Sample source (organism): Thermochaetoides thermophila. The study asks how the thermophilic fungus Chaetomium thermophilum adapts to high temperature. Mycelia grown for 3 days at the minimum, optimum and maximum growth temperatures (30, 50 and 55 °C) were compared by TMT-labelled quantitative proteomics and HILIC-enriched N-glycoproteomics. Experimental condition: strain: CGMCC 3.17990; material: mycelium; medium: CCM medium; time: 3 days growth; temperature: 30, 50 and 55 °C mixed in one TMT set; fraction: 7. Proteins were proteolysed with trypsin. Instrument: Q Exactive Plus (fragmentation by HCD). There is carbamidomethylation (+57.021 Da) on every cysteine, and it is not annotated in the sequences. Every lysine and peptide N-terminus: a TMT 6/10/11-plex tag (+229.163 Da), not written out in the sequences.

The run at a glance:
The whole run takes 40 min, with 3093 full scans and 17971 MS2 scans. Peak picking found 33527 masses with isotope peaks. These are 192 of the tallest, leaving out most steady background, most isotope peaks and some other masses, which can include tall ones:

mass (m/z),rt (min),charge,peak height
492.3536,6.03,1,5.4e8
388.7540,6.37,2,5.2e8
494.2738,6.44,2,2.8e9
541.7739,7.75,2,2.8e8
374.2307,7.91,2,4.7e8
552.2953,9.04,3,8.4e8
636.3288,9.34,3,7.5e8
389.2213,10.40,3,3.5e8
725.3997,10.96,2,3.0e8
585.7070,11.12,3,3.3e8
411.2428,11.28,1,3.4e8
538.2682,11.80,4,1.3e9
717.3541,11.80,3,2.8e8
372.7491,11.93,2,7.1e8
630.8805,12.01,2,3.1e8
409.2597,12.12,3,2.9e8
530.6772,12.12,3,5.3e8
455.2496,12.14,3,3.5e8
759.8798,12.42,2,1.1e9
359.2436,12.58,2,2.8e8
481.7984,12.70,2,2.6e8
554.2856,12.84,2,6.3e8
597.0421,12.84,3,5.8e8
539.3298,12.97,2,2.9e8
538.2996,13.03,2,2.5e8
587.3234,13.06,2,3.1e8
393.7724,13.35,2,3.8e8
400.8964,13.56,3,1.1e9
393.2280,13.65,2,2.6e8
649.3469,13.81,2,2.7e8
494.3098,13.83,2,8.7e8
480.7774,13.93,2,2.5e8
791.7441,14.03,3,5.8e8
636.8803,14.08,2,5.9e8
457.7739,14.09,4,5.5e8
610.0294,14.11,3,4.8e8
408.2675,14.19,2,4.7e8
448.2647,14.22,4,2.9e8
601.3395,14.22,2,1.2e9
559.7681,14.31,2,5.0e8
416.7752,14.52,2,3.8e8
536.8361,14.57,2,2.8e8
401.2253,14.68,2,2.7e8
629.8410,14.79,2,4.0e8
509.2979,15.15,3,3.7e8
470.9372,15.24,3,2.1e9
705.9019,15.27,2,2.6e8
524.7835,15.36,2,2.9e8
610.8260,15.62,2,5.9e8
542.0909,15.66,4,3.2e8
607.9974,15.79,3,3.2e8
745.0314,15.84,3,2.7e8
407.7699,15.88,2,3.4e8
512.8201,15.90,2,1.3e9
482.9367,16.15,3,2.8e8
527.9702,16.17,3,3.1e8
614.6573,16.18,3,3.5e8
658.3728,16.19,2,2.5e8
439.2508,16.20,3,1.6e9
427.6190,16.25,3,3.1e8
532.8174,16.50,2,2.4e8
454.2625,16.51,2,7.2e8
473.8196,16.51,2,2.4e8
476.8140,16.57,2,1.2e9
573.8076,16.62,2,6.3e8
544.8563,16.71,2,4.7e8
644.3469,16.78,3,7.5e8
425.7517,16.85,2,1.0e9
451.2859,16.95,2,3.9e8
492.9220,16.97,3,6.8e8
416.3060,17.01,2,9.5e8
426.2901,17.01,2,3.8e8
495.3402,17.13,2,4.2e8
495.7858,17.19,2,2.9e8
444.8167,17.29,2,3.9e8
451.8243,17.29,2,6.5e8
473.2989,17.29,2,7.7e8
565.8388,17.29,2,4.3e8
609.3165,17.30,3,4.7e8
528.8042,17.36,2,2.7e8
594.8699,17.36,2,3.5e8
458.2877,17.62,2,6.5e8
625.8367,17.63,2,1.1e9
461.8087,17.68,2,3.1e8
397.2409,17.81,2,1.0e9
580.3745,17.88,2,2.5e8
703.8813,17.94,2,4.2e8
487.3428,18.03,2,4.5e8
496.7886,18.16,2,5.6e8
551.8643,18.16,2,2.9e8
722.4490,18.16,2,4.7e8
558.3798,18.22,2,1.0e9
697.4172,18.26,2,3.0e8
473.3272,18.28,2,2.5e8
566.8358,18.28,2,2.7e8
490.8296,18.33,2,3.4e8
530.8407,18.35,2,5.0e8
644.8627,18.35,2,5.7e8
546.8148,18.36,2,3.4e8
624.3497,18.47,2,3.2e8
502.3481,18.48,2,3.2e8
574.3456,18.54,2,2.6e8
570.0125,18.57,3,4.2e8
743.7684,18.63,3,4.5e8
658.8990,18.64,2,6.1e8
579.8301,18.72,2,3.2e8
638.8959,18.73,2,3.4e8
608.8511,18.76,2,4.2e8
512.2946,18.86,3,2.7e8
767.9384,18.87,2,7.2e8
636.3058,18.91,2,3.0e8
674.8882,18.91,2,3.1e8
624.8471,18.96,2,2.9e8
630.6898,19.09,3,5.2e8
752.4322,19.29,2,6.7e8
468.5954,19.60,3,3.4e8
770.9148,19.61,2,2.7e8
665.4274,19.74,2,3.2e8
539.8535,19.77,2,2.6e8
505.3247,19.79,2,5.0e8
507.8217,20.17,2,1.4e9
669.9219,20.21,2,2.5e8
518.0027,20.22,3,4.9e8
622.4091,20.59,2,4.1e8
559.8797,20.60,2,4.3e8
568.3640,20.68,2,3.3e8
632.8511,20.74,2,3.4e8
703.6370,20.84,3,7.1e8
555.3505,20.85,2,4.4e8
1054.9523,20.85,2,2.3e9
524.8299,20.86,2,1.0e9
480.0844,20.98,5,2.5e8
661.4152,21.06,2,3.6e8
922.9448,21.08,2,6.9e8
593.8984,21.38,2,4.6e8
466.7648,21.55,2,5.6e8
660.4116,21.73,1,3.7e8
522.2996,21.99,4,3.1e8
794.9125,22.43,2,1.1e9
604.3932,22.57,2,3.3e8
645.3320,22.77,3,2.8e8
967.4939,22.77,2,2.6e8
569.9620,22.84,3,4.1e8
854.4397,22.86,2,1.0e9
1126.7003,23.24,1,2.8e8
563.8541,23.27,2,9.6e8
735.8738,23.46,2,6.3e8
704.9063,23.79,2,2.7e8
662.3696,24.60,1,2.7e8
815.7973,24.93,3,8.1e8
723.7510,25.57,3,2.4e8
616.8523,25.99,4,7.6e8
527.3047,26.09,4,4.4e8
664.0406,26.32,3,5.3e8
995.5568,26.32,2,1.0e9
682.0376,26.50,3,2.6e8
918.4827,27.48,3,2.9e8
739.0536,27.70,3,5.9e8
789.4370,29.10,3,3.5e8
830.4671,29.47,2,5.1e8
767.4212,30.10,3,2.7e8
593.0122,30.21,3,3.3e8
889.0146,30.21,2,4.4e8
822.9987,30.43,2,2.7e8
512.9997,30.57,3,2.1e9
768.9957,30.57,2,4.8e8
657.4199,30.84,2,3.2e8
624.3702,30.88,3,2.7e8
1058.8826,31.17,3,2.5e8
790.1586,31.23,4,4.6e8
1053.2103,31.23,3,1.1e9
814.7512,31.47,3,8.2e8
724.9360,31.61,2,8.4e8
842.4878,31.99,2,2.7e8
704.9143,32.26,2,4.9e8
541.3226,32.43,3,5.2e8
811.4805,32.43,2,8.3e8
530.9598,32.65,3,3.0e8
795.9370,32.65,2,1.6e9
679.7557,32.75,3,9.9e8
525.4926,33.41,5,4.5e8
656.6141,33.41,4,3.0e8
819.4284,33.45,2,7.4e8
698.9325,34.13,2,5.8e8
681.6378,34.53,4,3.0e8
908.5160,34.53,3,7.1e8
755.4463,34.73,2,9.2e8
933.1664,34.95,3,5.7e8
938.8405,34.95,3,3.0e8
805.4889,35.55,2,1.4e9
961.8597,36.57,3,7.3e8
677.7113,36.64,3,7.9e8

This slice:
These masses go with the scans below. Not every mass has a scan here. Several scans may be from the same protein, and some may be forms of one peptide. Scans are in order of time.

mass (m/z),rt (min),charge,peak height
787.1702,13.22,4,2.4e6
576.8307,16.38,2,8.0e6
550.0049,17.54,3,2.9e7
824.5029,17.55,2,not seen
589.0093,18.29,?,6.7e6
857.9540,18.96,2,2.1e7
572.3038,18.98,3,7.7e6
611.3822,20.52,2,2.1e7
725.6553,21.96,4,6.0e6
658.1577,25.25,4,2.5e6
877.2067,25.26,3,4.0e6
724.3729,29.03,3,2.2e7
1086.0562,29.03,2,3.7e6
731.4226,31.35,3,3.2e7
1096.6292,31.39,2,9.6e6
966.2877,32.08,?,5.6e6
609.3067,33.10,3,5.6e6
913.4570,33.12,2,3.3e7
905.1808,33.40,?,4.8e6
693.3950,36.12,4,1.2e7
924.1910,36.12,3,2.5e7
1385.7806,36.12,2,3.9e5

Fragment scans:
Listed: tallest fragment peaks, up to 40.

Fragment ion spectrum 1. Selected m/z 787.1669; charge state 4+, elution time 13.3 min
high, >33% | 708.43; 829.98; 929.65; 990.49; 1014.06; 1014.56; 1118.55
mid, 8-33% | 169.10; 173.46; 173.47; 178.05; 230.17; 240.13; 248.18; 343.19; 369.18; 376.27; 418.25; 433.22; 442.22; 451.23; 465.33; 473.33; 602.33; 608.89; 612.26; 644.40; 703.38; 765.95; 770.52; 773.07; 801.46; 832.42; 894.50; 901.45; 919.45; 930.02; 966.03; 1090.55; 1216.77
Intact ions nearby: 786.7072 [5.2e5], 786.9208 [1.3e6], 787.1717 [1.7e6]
Putative IDs:
- TSPSTESAQPAAEGADGAASAEPVKK with an M+1 precursor - 98%
From: non-specific serine/threonine protein kinase (CTHT_0000300, G0RXT3, Chaetomium thermophilum)
Annotated peaks: y1 376.27, y4 929.65, y4++ 465.33, y7 1216.77, y7++ 608.89, y8++ 644.40, y10++ 708.43, y11++ 765.95, y12++ 801.46, y13++ 829.98, y14++ 894.50, y15++ 930.02, y17++ 1014.06, b2 418.25, b4 602.33, b5 703.38, b6 832.42, b7 919.45, b8 990.49, b9 1118.55, b7-H2O 901.45, a9 1090.55, internal-PA 169.10, internal-PAA 240.13, internal-PAAE 369.18, whole tag 230.17, y17++ 13C 1014.56

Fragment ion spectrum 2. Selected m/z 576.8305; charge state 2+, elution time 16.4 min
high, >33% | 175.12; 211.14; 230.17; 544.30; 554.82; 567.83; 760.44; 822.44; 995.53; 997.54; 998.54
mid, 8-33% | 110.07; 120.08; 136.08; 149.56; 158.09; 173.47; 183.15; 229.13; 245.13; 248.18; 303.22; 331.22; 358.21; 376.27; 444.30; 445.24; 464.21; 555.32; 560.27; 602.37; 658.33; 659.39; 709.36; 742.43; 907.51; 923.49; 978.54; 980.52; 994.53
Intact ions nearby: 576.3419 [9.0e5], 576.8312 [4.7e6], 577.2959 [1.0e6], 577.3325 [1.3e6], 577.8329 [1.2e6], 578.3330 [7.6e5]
Putative IDs:
- TLGTGTFAR - 99%
From: cAMP-dependent protein kinase (CTHT_0007920, G0RZX0, Chaetomium thermophilum)
Annotated peaks: y1 175.12, y7 709.36, y8 822.44, b1 331.22, b2 444.30, b4 602.37, b5 659.39, b6 760.44, b7 907.51, b8 978.54, y1-NH3 158.09, y2-NH3 229.13, b6-H2O 742.43, a1 303.22, prec-H2O++ 567.83, imm. F 120.08, whole tag 230.17

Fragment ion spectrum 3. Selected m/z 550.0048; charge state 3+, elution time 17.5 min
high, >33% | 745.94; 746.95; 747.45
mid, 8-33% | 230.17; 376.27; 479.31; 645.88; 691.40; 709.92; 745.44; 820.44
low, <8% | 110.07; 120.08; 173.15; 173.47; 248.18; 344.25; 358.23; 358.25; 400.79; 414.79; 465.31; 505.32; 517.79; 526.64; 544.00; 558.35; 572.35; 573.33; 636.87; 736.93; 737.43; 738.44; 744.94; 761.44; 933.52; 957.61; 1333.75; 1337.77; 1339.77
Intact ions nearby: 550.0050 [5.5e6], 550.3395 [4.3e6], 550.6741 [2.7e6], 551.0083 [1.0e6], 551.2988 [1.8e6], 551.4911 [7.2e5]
Putative IDs:
- QKIEWEK - 99%
From: F-actin-capping protein subunit alpha (CTHT_0041430, P9WF01, Chaetomium thermophilum)
Annotated peaks: y1 376.27, y2 505.32, y3 691.40, y4 820.44, y5 933.52, b1 358.23, b2++ 358.25, b3++ 414.79, b4 957.61, b4++ 479.31, b5++ 572.35, b6++ 636.87, prec-H2O+++ 544.00, whole tag 230.17

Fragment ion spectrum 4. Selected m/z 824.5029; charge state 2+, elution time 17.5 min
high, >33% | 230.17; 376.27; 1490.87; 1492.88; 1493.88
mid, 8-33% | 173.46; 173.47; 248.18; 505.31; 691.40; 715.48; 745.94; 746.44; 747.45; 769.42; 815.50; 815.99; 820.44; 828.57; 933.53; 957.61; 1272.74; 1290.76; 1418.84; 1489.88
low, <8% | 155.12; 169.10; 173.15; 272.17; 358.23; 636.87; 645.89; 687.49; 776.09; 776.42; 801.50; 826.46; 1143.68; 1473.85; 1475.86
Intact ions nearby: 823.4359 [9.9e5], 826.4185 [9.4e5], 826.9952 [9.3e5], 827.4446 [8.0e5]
The same neutral mass as scan 3, in a different charge state and at about the same time. Recurring here: scan 3's b1, b4, b6++, y1, y2, y3, y4 and y5.
Putative IDs:
- QKIEWEK - 99%
From: F-actin-capping protein subunit alpha (CTHT_0041430, P9WF01, Chaetomium thermophilum)
Annotated peaks: y1 376.27, y2 505.31, y3 691.40, y4 820.44, y5 933.53, y6 1290.76, y6++ 645.89, b1 358.23, b2 715.48, b3 828.57, b4 957.61, b5 1143.68, b6 1272.74, b6++ 636.87, a2 687.49, prec-H2O++ 815.50, prec-NH3++ 815.99, whole tag 230.17

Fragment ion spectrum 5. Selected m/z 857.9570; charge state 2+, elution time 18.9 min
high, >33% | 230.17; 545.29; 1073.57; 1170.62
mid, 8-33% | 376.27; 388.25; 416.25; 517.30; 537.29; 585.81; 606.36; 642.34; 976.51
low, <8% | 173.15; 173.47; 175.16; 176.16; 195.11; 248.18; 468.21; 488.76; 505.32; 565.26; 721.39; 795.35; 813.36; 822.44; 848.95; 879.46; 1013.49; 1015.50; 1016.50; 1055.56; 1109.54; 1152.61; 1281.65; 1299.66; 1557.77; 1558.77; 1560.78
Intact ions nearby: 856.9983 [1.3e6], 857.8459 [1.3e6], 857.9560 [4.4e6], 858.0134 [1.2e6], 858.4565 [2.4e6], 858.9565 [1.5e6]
Putative IDs:
- WEPPPGTDTEK - 99%
From: Peptidyl-prolyl cis-trans isomerase (CTHT_0021760, G0S3M2, Chaetomium thermophilum)
Annotated peaks: y1 376.27, y2 505.32, y3 606.36, y4 721.39, y5 822.44, y6 879.46, y7 976.51, y7++ 488.76, y8 1073.57, y8++ 537.29, y9 1170.62, y9++ 585.81, y10 1299.66, b1 416.25, b2 545.29, b3 642.34, b8 1109.54, y8-H2O 1055.56, y9-H2O 1152.61, y10-H2O 1281.65, a1 388.25, a2 517.30, prec-H2O++ 848.95, internal-PP 195.11, internal-PPGTD 468.21, internal-PPPGTD 565.26, whole tag 230.17

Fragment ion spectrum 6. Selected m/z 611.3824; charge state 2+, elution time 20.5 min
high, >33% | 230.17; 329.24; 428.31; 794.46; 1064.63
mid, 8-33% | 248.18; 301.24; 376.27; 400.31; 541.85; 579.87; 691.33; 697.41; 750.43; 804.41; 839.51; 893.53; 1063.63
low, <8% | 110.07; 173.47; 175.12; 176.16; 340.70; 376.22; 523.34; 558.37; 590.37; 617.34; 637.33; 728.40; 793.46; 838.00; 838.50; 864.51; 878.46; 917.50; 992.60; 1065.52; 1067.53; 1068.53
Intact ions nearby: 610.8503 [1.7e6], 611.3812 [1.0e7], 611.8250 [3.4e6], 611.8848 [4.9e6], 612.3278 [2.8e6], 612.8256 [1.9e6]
Putative IDs:
- VVPSSFK - 98%
From: Gylcosyl hydrolase 115 C-terminal domain-containing protein (CTHT_0018210, G0S2R7, Chaetomium thermophilum)
Annotated peaks: y1 376.27, y2 523.34, y4 697.41, y5 794.46, y6 893.53, b1 329.24, b2 428.31, a1 301.24, a2 400.31, whole tag 230.17
Another precursor seems to contribute: DSQMILMR (2+), giving y1 175.12, b4 691.33, b5 804.41, y7 878.46, b6 917.50

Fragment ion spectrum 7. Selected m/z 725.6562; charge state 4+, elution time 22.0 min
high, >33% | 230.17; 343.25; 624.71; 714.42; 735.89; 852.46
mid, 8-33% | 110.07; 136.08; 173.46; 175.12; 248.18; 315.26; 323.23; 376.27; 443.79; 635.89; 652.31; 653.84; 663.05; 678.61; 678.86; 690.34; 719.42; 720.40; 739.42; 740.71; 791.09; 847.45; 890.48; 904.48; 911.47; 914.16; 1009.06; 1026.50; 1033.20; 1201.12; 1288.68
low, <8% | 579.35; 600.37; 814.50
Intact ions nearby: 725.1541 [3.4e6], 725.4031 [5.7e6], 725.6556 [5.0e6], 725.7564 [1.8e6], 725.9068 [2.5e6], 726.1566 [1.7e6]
Putative IDs:
- LPSPDGDDSKPMPSAIGELRK with an M+2 precursor - 90%
From: Orotate phosphoribosyltransferase (CTHT_0029650, G0S8F0, Chaetomium thermophilum)
Annotated peaks: y1 376.27, y3++ 323.23, y9++ 600.37, y11++ 714.42, y13+++ 624.71, y14+++ 663.05, y16+++ 720.40, y18+++ 791.09, y20+++ 852.46, b1 343.25, b5 739.42, b7 911.47, b8 1026.50, b10++ 735.89, y5-NH3 814.50, a1 315.26, whole tag 230.17

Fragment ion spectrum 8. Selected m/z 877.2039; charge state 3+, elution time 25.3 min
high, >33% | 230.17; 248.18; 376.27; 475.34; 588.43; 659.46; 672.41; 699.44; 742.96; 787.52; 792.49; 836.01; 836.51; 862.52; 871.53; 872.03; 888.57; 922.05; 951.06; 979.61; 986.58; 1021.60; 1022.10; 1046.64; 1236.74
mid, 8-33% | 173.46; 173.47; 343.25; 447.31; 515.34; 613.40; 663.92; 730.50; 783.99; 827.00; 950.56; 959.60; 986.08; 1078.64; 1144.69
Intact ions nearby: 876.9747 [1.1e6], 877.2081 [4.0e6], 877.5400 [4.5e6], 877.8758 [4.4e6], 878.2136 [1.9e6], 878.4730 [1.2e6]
Putative IDs:
- LLTDKPVTASVSATGAAIVK - 99%
From: F-actin-capping protein subunit alpha (CTHT_0041430, P9WF01, Chaetomium thermophilum)
Annotated peaks: y1 376.27, y2 475.34, y3 588.43, y4 659.46, y5 730.50, y6 787.52, y7 888.57, y8 959.60, y9 1046.64, y16++ 979.61, b1 343.25, b4 672.41, b5++ 515.34, b7++ 613.40, b8++ 663.92, b9++ 699.44, b10++ 742.96, b11++ 792.49, b12++ 836.01, b14++ 922.05, b15++ 950.56, b16++ 986.08, b17++ 1021.60, y18-H2O++ 1078.64, b12-H2O++ 827.00, b13-H2O++ 862.52, whole tag 230.17, b12++ 13C 836.51, b15++ 13C 951.06, b16++ 13C 986.58, b17++ 13C 1022.10

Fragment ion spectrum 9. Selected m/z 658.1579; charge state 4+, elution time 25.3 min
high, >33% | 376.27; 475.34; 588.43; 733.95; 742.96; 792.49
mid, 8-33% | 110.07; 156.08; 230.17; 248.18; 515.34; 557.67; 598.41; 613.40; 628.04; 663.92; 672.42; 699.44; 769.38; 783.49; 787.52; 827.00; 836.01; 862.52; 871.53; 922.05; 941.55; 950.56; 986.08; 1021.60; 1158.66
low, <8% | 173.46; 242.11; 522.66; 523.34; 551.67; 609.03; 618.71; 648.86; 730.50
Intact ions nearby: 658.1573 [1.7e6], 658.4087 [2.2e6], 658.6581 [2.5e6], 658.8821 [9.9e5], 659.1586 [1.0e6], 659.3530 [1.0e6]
Same neutral mass as scan 8, at another charge and at about the same time. Shared peaks include scan 8's b15++, b16++, b17++, y1, y2, y3, y5 and y6.
Putative IDs:
- LLTDKPVTASVSATGAAIVK - 99%
From: F-actin-capping protein subunit alpha (CTHT_0041430, P9WF01, Chaetomium thermophilum)
Annotated peaks: y1 376.27, y2 475.34, y3 588.43, y5 730.50, y6 787.52, b4 672.42, b5++ 515.34, b7++ 613.40, b8++ 663.92, b9++ 699.44, b10++ 742.96, b11++ 792.49, b12++ 836.01, b13++ 871.53, b14++ 922.05, b15++ 950.56, b16++ 986.08, b17++ 1021.60, b10-H2O++ 733.95, b11-H2O++ 783.49, b12-H2O++ 827.00, b13-H2O++ 862.52, b15-H2O++ 941.55, whole tag 230.17

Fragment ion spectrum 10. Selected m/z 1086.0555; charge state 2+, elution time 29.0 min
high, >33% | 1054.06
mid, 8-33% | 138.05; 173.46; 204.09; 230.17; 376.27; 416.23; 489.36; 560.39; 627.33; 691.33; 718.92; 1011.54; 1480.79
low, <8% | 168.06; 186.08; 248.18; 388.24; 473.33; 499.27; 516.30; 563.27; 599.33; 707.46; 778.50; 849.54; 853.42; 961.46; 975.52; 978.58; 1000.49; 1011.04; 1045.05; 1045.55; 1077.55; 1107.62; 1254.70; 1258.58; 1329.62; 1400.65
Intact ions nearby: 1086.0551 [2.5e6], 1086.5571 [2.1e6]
Putative IDs:
- GEM[+15.9949]QPEFEEAAFALK - 99%
From: Peptidyl-prolyl cis-trans isomerase (CTHT_0021760, G0S3M2, Chaetomium thermophilum)
Annotated peaks: y1 376.27, y2 489.36, y3 560.39, y4 707.46, y5 778.50, y6 849.54, y7 978.58, y8 1107.62, y9 1254.70, y11 1480.79, b2 416.23, b3 563.27, b4 691.33, b3-CH4SO 499.27, b4-CH4SO 627.33, b6-CH4SO 853.42, b7-CH4SO 1000.49, b9-CH4SO 1258.58, b10-CH4SO 1329.62, b11-CH4SO 1400.65, a2 388.24, prec-CH4SO++ 1054.06, prec-NH3++ 1077.55, whole tag 230.17

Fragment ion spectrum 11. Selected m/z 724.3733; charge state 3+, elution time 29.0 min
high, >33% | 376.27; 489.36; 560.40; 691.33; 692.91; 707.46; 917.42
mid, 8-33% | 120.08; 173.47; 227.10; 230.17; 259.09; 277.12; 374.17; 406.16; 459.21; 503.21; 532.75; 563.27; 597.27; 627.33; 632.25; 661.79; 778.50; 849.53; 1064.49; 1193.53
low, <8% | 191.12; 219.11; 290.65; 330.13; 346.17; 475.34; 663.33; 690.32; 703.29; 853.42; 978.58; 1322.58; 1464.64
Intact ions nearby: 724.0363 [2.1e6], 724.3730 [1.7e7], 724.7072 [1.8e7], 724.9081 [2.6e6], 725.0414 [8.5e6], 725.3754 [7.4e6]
The same neutral mass as scan 10, at another charge and at about the same time. Recurring here: scan 10's b4, y1, y2, y3, y4, y5, y6 and y7.
Putative IDs:
- GEM[+15.9949]QPEFEEAAFALK - 99%
From: Peptidyl-prolyl cis-trans isomerase (CTHT_0021760, G0S3M2, Chaetomium thermophilum)
Annotated peaks: y1 376.27, y2 489.36, y3 560.40, y4 707.46, y5 778.50, y6 849.53, y7 978.58, b3 563.27, b4 691.33, b6 917.42, b7 1064.49, b8 1193.53, b9 1322.58, b11 1464.64, b4-CH4SO 627.33, b6-CH4SO 853.42, a4 663.33, internal-AF-CO 191.12, internal-AF 219.11, internal-PE 227.10, internal-EE 259.09, internal-EF 277.12, internal-EEA 330.13, internal-PEF 374.17, internal-EFE 406.16, internal-PEFE 503.21, internal-PEFEE 632.25, internal-PEFEEA 703.29, imm. F 120.08, whole tag 230.17

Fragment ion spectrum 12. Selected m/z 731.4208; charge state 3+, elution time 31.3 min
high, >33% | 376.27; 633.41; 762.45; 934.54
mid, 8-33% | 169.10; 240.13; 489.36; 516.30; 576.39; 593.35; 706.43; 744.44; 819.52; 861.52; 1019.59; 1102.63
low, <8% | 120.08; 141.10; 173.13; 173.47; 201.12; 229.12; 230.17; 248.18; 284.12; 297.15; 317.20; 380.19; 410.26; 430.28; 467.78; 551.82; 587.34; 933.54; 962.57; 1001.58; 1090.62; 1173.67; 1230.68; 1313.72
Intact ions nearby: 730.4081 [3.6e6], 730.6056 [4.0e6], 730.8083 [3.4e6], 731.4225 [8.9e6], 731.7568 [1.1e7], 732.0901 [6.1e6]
Putative IDs:
- SLYILDPAAGTVEGSIK - 99%
From: F-actin-capping protein subunit alpha (CTHT_0041430, P9WF01, Chaetomium thermophilum)
Annotated peaks: y1 376.27, y2 489.36, y3 576.39, y4 633.41, y5 762.45, y6 861.52, y7 962.57, y8 1019.59, y9 1090.62, b1 317.20, b2 430.28, b3 593.35, b4 706.43, b5 819.52, b6 934.54, b8 1102.63, b9 1173.67, b10 1230.68, y5-H2O 744.44, y8-H2O 1001.58, b11-H2O 1313.72, internal-PA-CO 141.10, internal-PA 169.10, internal-TV-CO 173.13, internal-TV 201.12, internal-LD 229.12, internal-PAA 240.13, internal-DPA 284.12, internal-PAAG 297.15, whole tag 230.17

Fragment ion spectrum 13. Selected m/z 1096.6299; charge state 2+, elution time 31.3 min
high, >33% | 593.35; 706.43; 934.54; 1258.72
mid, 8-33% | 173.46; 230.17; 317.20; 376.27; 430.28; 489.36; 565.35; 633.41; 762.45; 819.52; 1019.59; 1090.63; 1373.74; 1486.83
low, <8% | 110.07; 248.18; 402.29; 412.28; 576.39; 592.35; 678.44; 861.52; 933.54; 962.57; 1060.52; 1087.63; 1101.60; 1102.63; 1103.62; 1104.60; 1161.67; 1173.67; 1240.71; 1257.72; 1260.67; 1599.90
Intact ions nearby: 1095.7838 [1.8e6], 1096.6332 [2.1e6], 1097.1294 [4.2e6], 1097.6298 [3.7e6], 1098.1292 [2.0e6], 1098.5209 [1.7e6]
Same neutral mass as scan 12, at another charge and at about the same time. Shared peaks include that scan's y2, y3, y4, y5, y6, y7, y8 and y9.
Putative IDs:
- SLYILDPAAGTVEGSIK - 99%
From: F-actin-capping protein subunit alpha (CTHT_0041430, P9WF01, Chaetomium thermophilum)
Annotated peaks: y1 376.27, y2 489.36, y3 576.39, y4 633.41, y5 762.45, y6 861.52, y7 962.57, y8 1019.59, y9 1090.63, y10 1161.67, y11 1258.72, y12 1373.74, y13 1486.83, y14 1599.90, b1 317.20, b2 430.28, b3 593.35, b4 706.43, b5 819.52, b6 934.54, b8 1102.63, b9 1173.67, y11-H2O 1240.71, b2-H2O 412.28, a2 402.29, a3 565.35, a4 678.44, prec-H2O++ 1087.63, whole tag 230.17

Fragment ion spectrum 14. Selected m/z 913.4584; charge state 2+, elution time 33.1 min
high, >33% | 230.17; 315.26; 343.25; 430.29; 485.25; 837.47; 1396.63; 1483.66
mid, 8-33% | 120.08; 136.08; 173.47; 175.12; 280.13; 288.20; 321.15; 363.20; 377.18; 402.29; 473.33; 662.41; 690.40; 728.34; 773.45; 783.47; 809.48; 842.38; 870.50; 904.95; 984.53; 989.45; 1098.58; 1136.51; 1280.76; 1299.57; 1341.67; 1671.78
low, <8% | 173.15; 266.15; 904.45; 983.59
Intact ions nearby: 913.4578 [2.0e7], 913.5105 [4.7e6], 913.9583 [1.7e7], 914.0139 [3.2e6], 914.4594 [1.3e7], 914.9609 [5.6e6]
Putative IDs:
- ISPYFFNAGDFYR - 99%
From: Orotate phosphoribosyltransferase (CTHT_0029650, G0S8F0, Chaetomium thermophilum)
Annotated peaks: y1 175.12, y3 485.25, y6 728.34, y7 842.38, y8 989.45, y9 1136.51, y10 1299.57, y11 1396.63, y12 1483.66, b1 343.25, b2 430.29, b4 690.40, b5 837.47, b6 984.53, b7 1098.58, b10 1341.67, y2-NH3 321.15, a1 315.26, a2 402.29, a4 662.41, a5 809.48, prec-H2O++ 904.45, prec-NH3++ 904.95, imm. F 120.08, imm. Y 136.08, whole tag 230.17

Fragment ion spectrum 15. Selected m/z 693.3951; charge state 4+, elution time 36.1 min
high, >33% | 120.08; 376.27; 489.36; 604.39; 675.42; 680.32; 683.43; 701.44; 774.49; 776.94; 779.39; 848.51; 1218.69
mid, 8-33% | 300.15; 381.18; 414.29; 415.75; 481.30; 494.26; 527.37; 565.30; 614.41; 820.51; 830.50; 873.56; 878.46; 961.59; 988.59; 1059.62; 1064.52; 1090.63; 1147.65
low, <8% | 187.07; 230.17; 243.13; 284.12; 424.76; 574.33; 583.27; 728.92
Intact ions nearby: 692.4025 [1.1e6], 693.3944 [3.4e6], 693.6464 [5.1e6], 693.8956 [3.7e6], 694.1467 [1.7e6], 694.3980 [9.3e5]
Putative IDs:
- AILSSFIEGAPPGELADVVADIK - 99%
From: F-actin-capping protein subunit alpha (CTHT_0041430, P9WF01, Chaetomium thermophilum)
Annotated peaks: y1 376.27, y2 489.36, y3 604.39, y4 675.42, y5 774.49, y6 873.56, y7 988.59, y8 1059.62, y13++ 776.94, b2 414.29, b3 527.37, b4 614.41, b5 701.44, b6 848.51, b7 961.59, b8 1090.63, b9 1147.65, b10 1218.69, b5-H2O 683.43, b6-H2O 830.50, a6 820.51, internal-EG 187.07, internal-IE 243.13, internal-PGE 284.12, internal-IEG 300.15, internal-PPGE 381.18, internal-PPGEL 494.26, internal-PPGELA 565.30, internal-PGELAD 583.27, imm. F 120.08, whole tag 230.17

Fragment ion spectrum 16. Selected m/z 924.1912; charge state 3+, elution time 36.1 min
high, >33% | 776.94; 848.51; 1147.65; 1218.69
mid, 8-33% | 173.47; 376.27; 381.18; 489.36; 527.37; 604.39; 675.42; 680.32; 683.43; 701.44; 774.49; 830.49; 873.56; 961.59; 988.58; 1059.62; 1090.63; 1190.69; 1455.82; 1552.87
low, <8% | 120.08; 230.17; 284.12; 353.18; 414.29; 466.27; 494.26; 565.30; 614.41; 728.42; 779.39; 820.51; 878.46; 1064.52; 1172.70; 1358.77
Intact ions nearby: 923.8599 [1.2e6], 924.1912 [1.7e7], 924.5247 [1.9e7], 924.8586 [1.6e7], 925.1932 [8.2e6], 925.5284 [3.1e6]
The same neutral mass as scan 15, in a different charge state and at about the same time. Recurring here: scan 15's y2, y3, y4, y5, y6, y7, y8 and y13++.
Putative IDs:
- AILSSFIEGAPPGELADVVADIK - 99%
From: F-actin-capping protein subunit alpha (CTHT_0041430, P9WF01, Chaetomium thermophilum)
Annotated peaks: y1 376.27, y2 489.36, y3 604.39, y4 675.42, y5 774.49, y6 873.56, y7 988.58, y8 1059.62, y9 1172.70, y11 1358.77, y12 1455.82, y12++ 728.42, y13 1552.87, y13++ 776.94, b2 414.29, b3 527.37, b4 614.41, b5 701.44, b6 848.51, b7 961.59, b8 1090.63, b9 1147.65, b10 1218.69, b5-H2O 683.43, b6-H2O 830.49, a6 820.51, a10 1190.69, internal-PGE 284.12, internal-PPGE 381.18, internal-PPGEL 494.26, internal-PPGELA 565.30, imm. F 120.08, whole tag 230.17

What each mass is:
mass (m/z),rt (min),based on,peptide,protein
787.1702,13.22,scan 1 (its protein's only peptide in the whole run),TSPSTESAQPAAEGADGAASAEPVKK with an M+1 precursor,non-specific serine/threonine protein kinase (G0RXT3) (rests on one peptide)
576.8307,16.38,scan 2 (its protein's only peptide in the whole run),TLGTGTFAR,cAMP-dependent protein kinase (G0RZX0) (rests on one peptide)
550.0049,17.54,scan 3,QKIEWEK,CTHT_0041430
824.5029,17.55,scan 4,QKIEWEK,CTHT_0041430
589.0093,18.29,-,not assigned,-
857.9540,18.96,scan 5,WEPPPGTDTEK,Peptidyl-prolyl cis-trans isomerase (G0S3M2)
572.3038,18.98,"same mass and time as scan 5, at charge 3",WEPPPGTDTEK,Peptidyl-prolyl cis-trans isomerase (G0S3M2)
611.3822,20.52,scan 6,VVPSSFK,Gylcosyl hydrolase 115 C-terminal domain-containing protein (G0S2R7)
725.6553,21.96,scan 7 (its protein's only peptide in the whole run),LPSPDGDDSKPMPSAIGELRK with an M+2 precursor,Orotate phosphoribosyltransferase (G0S8F0) (rests on one peptide)
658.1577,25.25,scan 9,LLTDKPVTASVSATGAAIVK,CTHT_0041430
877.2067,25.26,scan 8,LLTDKPVTASVSATGAAIVK,CTHT_0041430
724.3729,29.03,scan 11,GEM[+15.9949]QPEFEEAAFALK,Peptidyl-prolyl cis-trans isomerase (G0S3M2)
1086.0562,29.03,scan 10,GEM[+15.9949]QPEFEEAAFALK,Peptidyl-prolyl cis-trans isomerase (G0S3M2)
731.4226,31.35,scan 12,SLYILDPAAGTVEGSIK,CTHT_0041430
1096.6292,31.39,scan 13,SLYILDPAAGTVEGSIK,CTHT_0041430
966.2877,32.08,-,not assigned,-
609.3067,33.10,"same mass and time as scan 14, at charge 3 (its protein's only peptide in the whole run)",ISPYFFNAGDFYR,Orotate phosphoribosyltransferase (G0S8F0) (rests on one peptide)
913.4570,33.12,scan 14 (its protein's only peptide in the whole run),ISPYFFNAGDFYR,Orotate phosphoribosyltransferase (G0S8F0) (rests on one peptide)
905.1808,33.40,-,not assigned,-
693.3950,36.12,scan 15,AILSSFIEGAPPGELADVVADIK,CTHT_0041430
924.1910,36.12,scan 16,AILSSFIEGAPPGELADVVADIK,CTHT_0041430
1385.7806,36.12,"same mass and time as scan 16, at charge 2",AILSSFIEGAPPGELADVVADIK,CTHT_0041430

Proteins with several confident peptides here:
- Scans 3, 4, 8, 9, 12, 13, 15 and 16: 4 peptides of F-actin-capping protein subunit alpha (CTHT_0041430, P9WF01, Chaetomium thermophilum). These scans cover residues 8-30, 166-182, 195-214 and 251-257 of its 274 residues.
- Scans 5, 10 and 11: 2 peptides of Peptidyl-prolyl cis-trans isomerase (CTHT_0021760, G0S3M2, Chaetomium thermophilum). These scans cover residues 37-47 and 151-165 of its 186 residues.
- Scans 7 and 14: 2 peptides of Orotate phosphoribosyltransferase (CTHT_0029650, G0S8F0, Chaetomium thermophilum). These scans cover residues 33-45 and 172-192 of its 234 residues.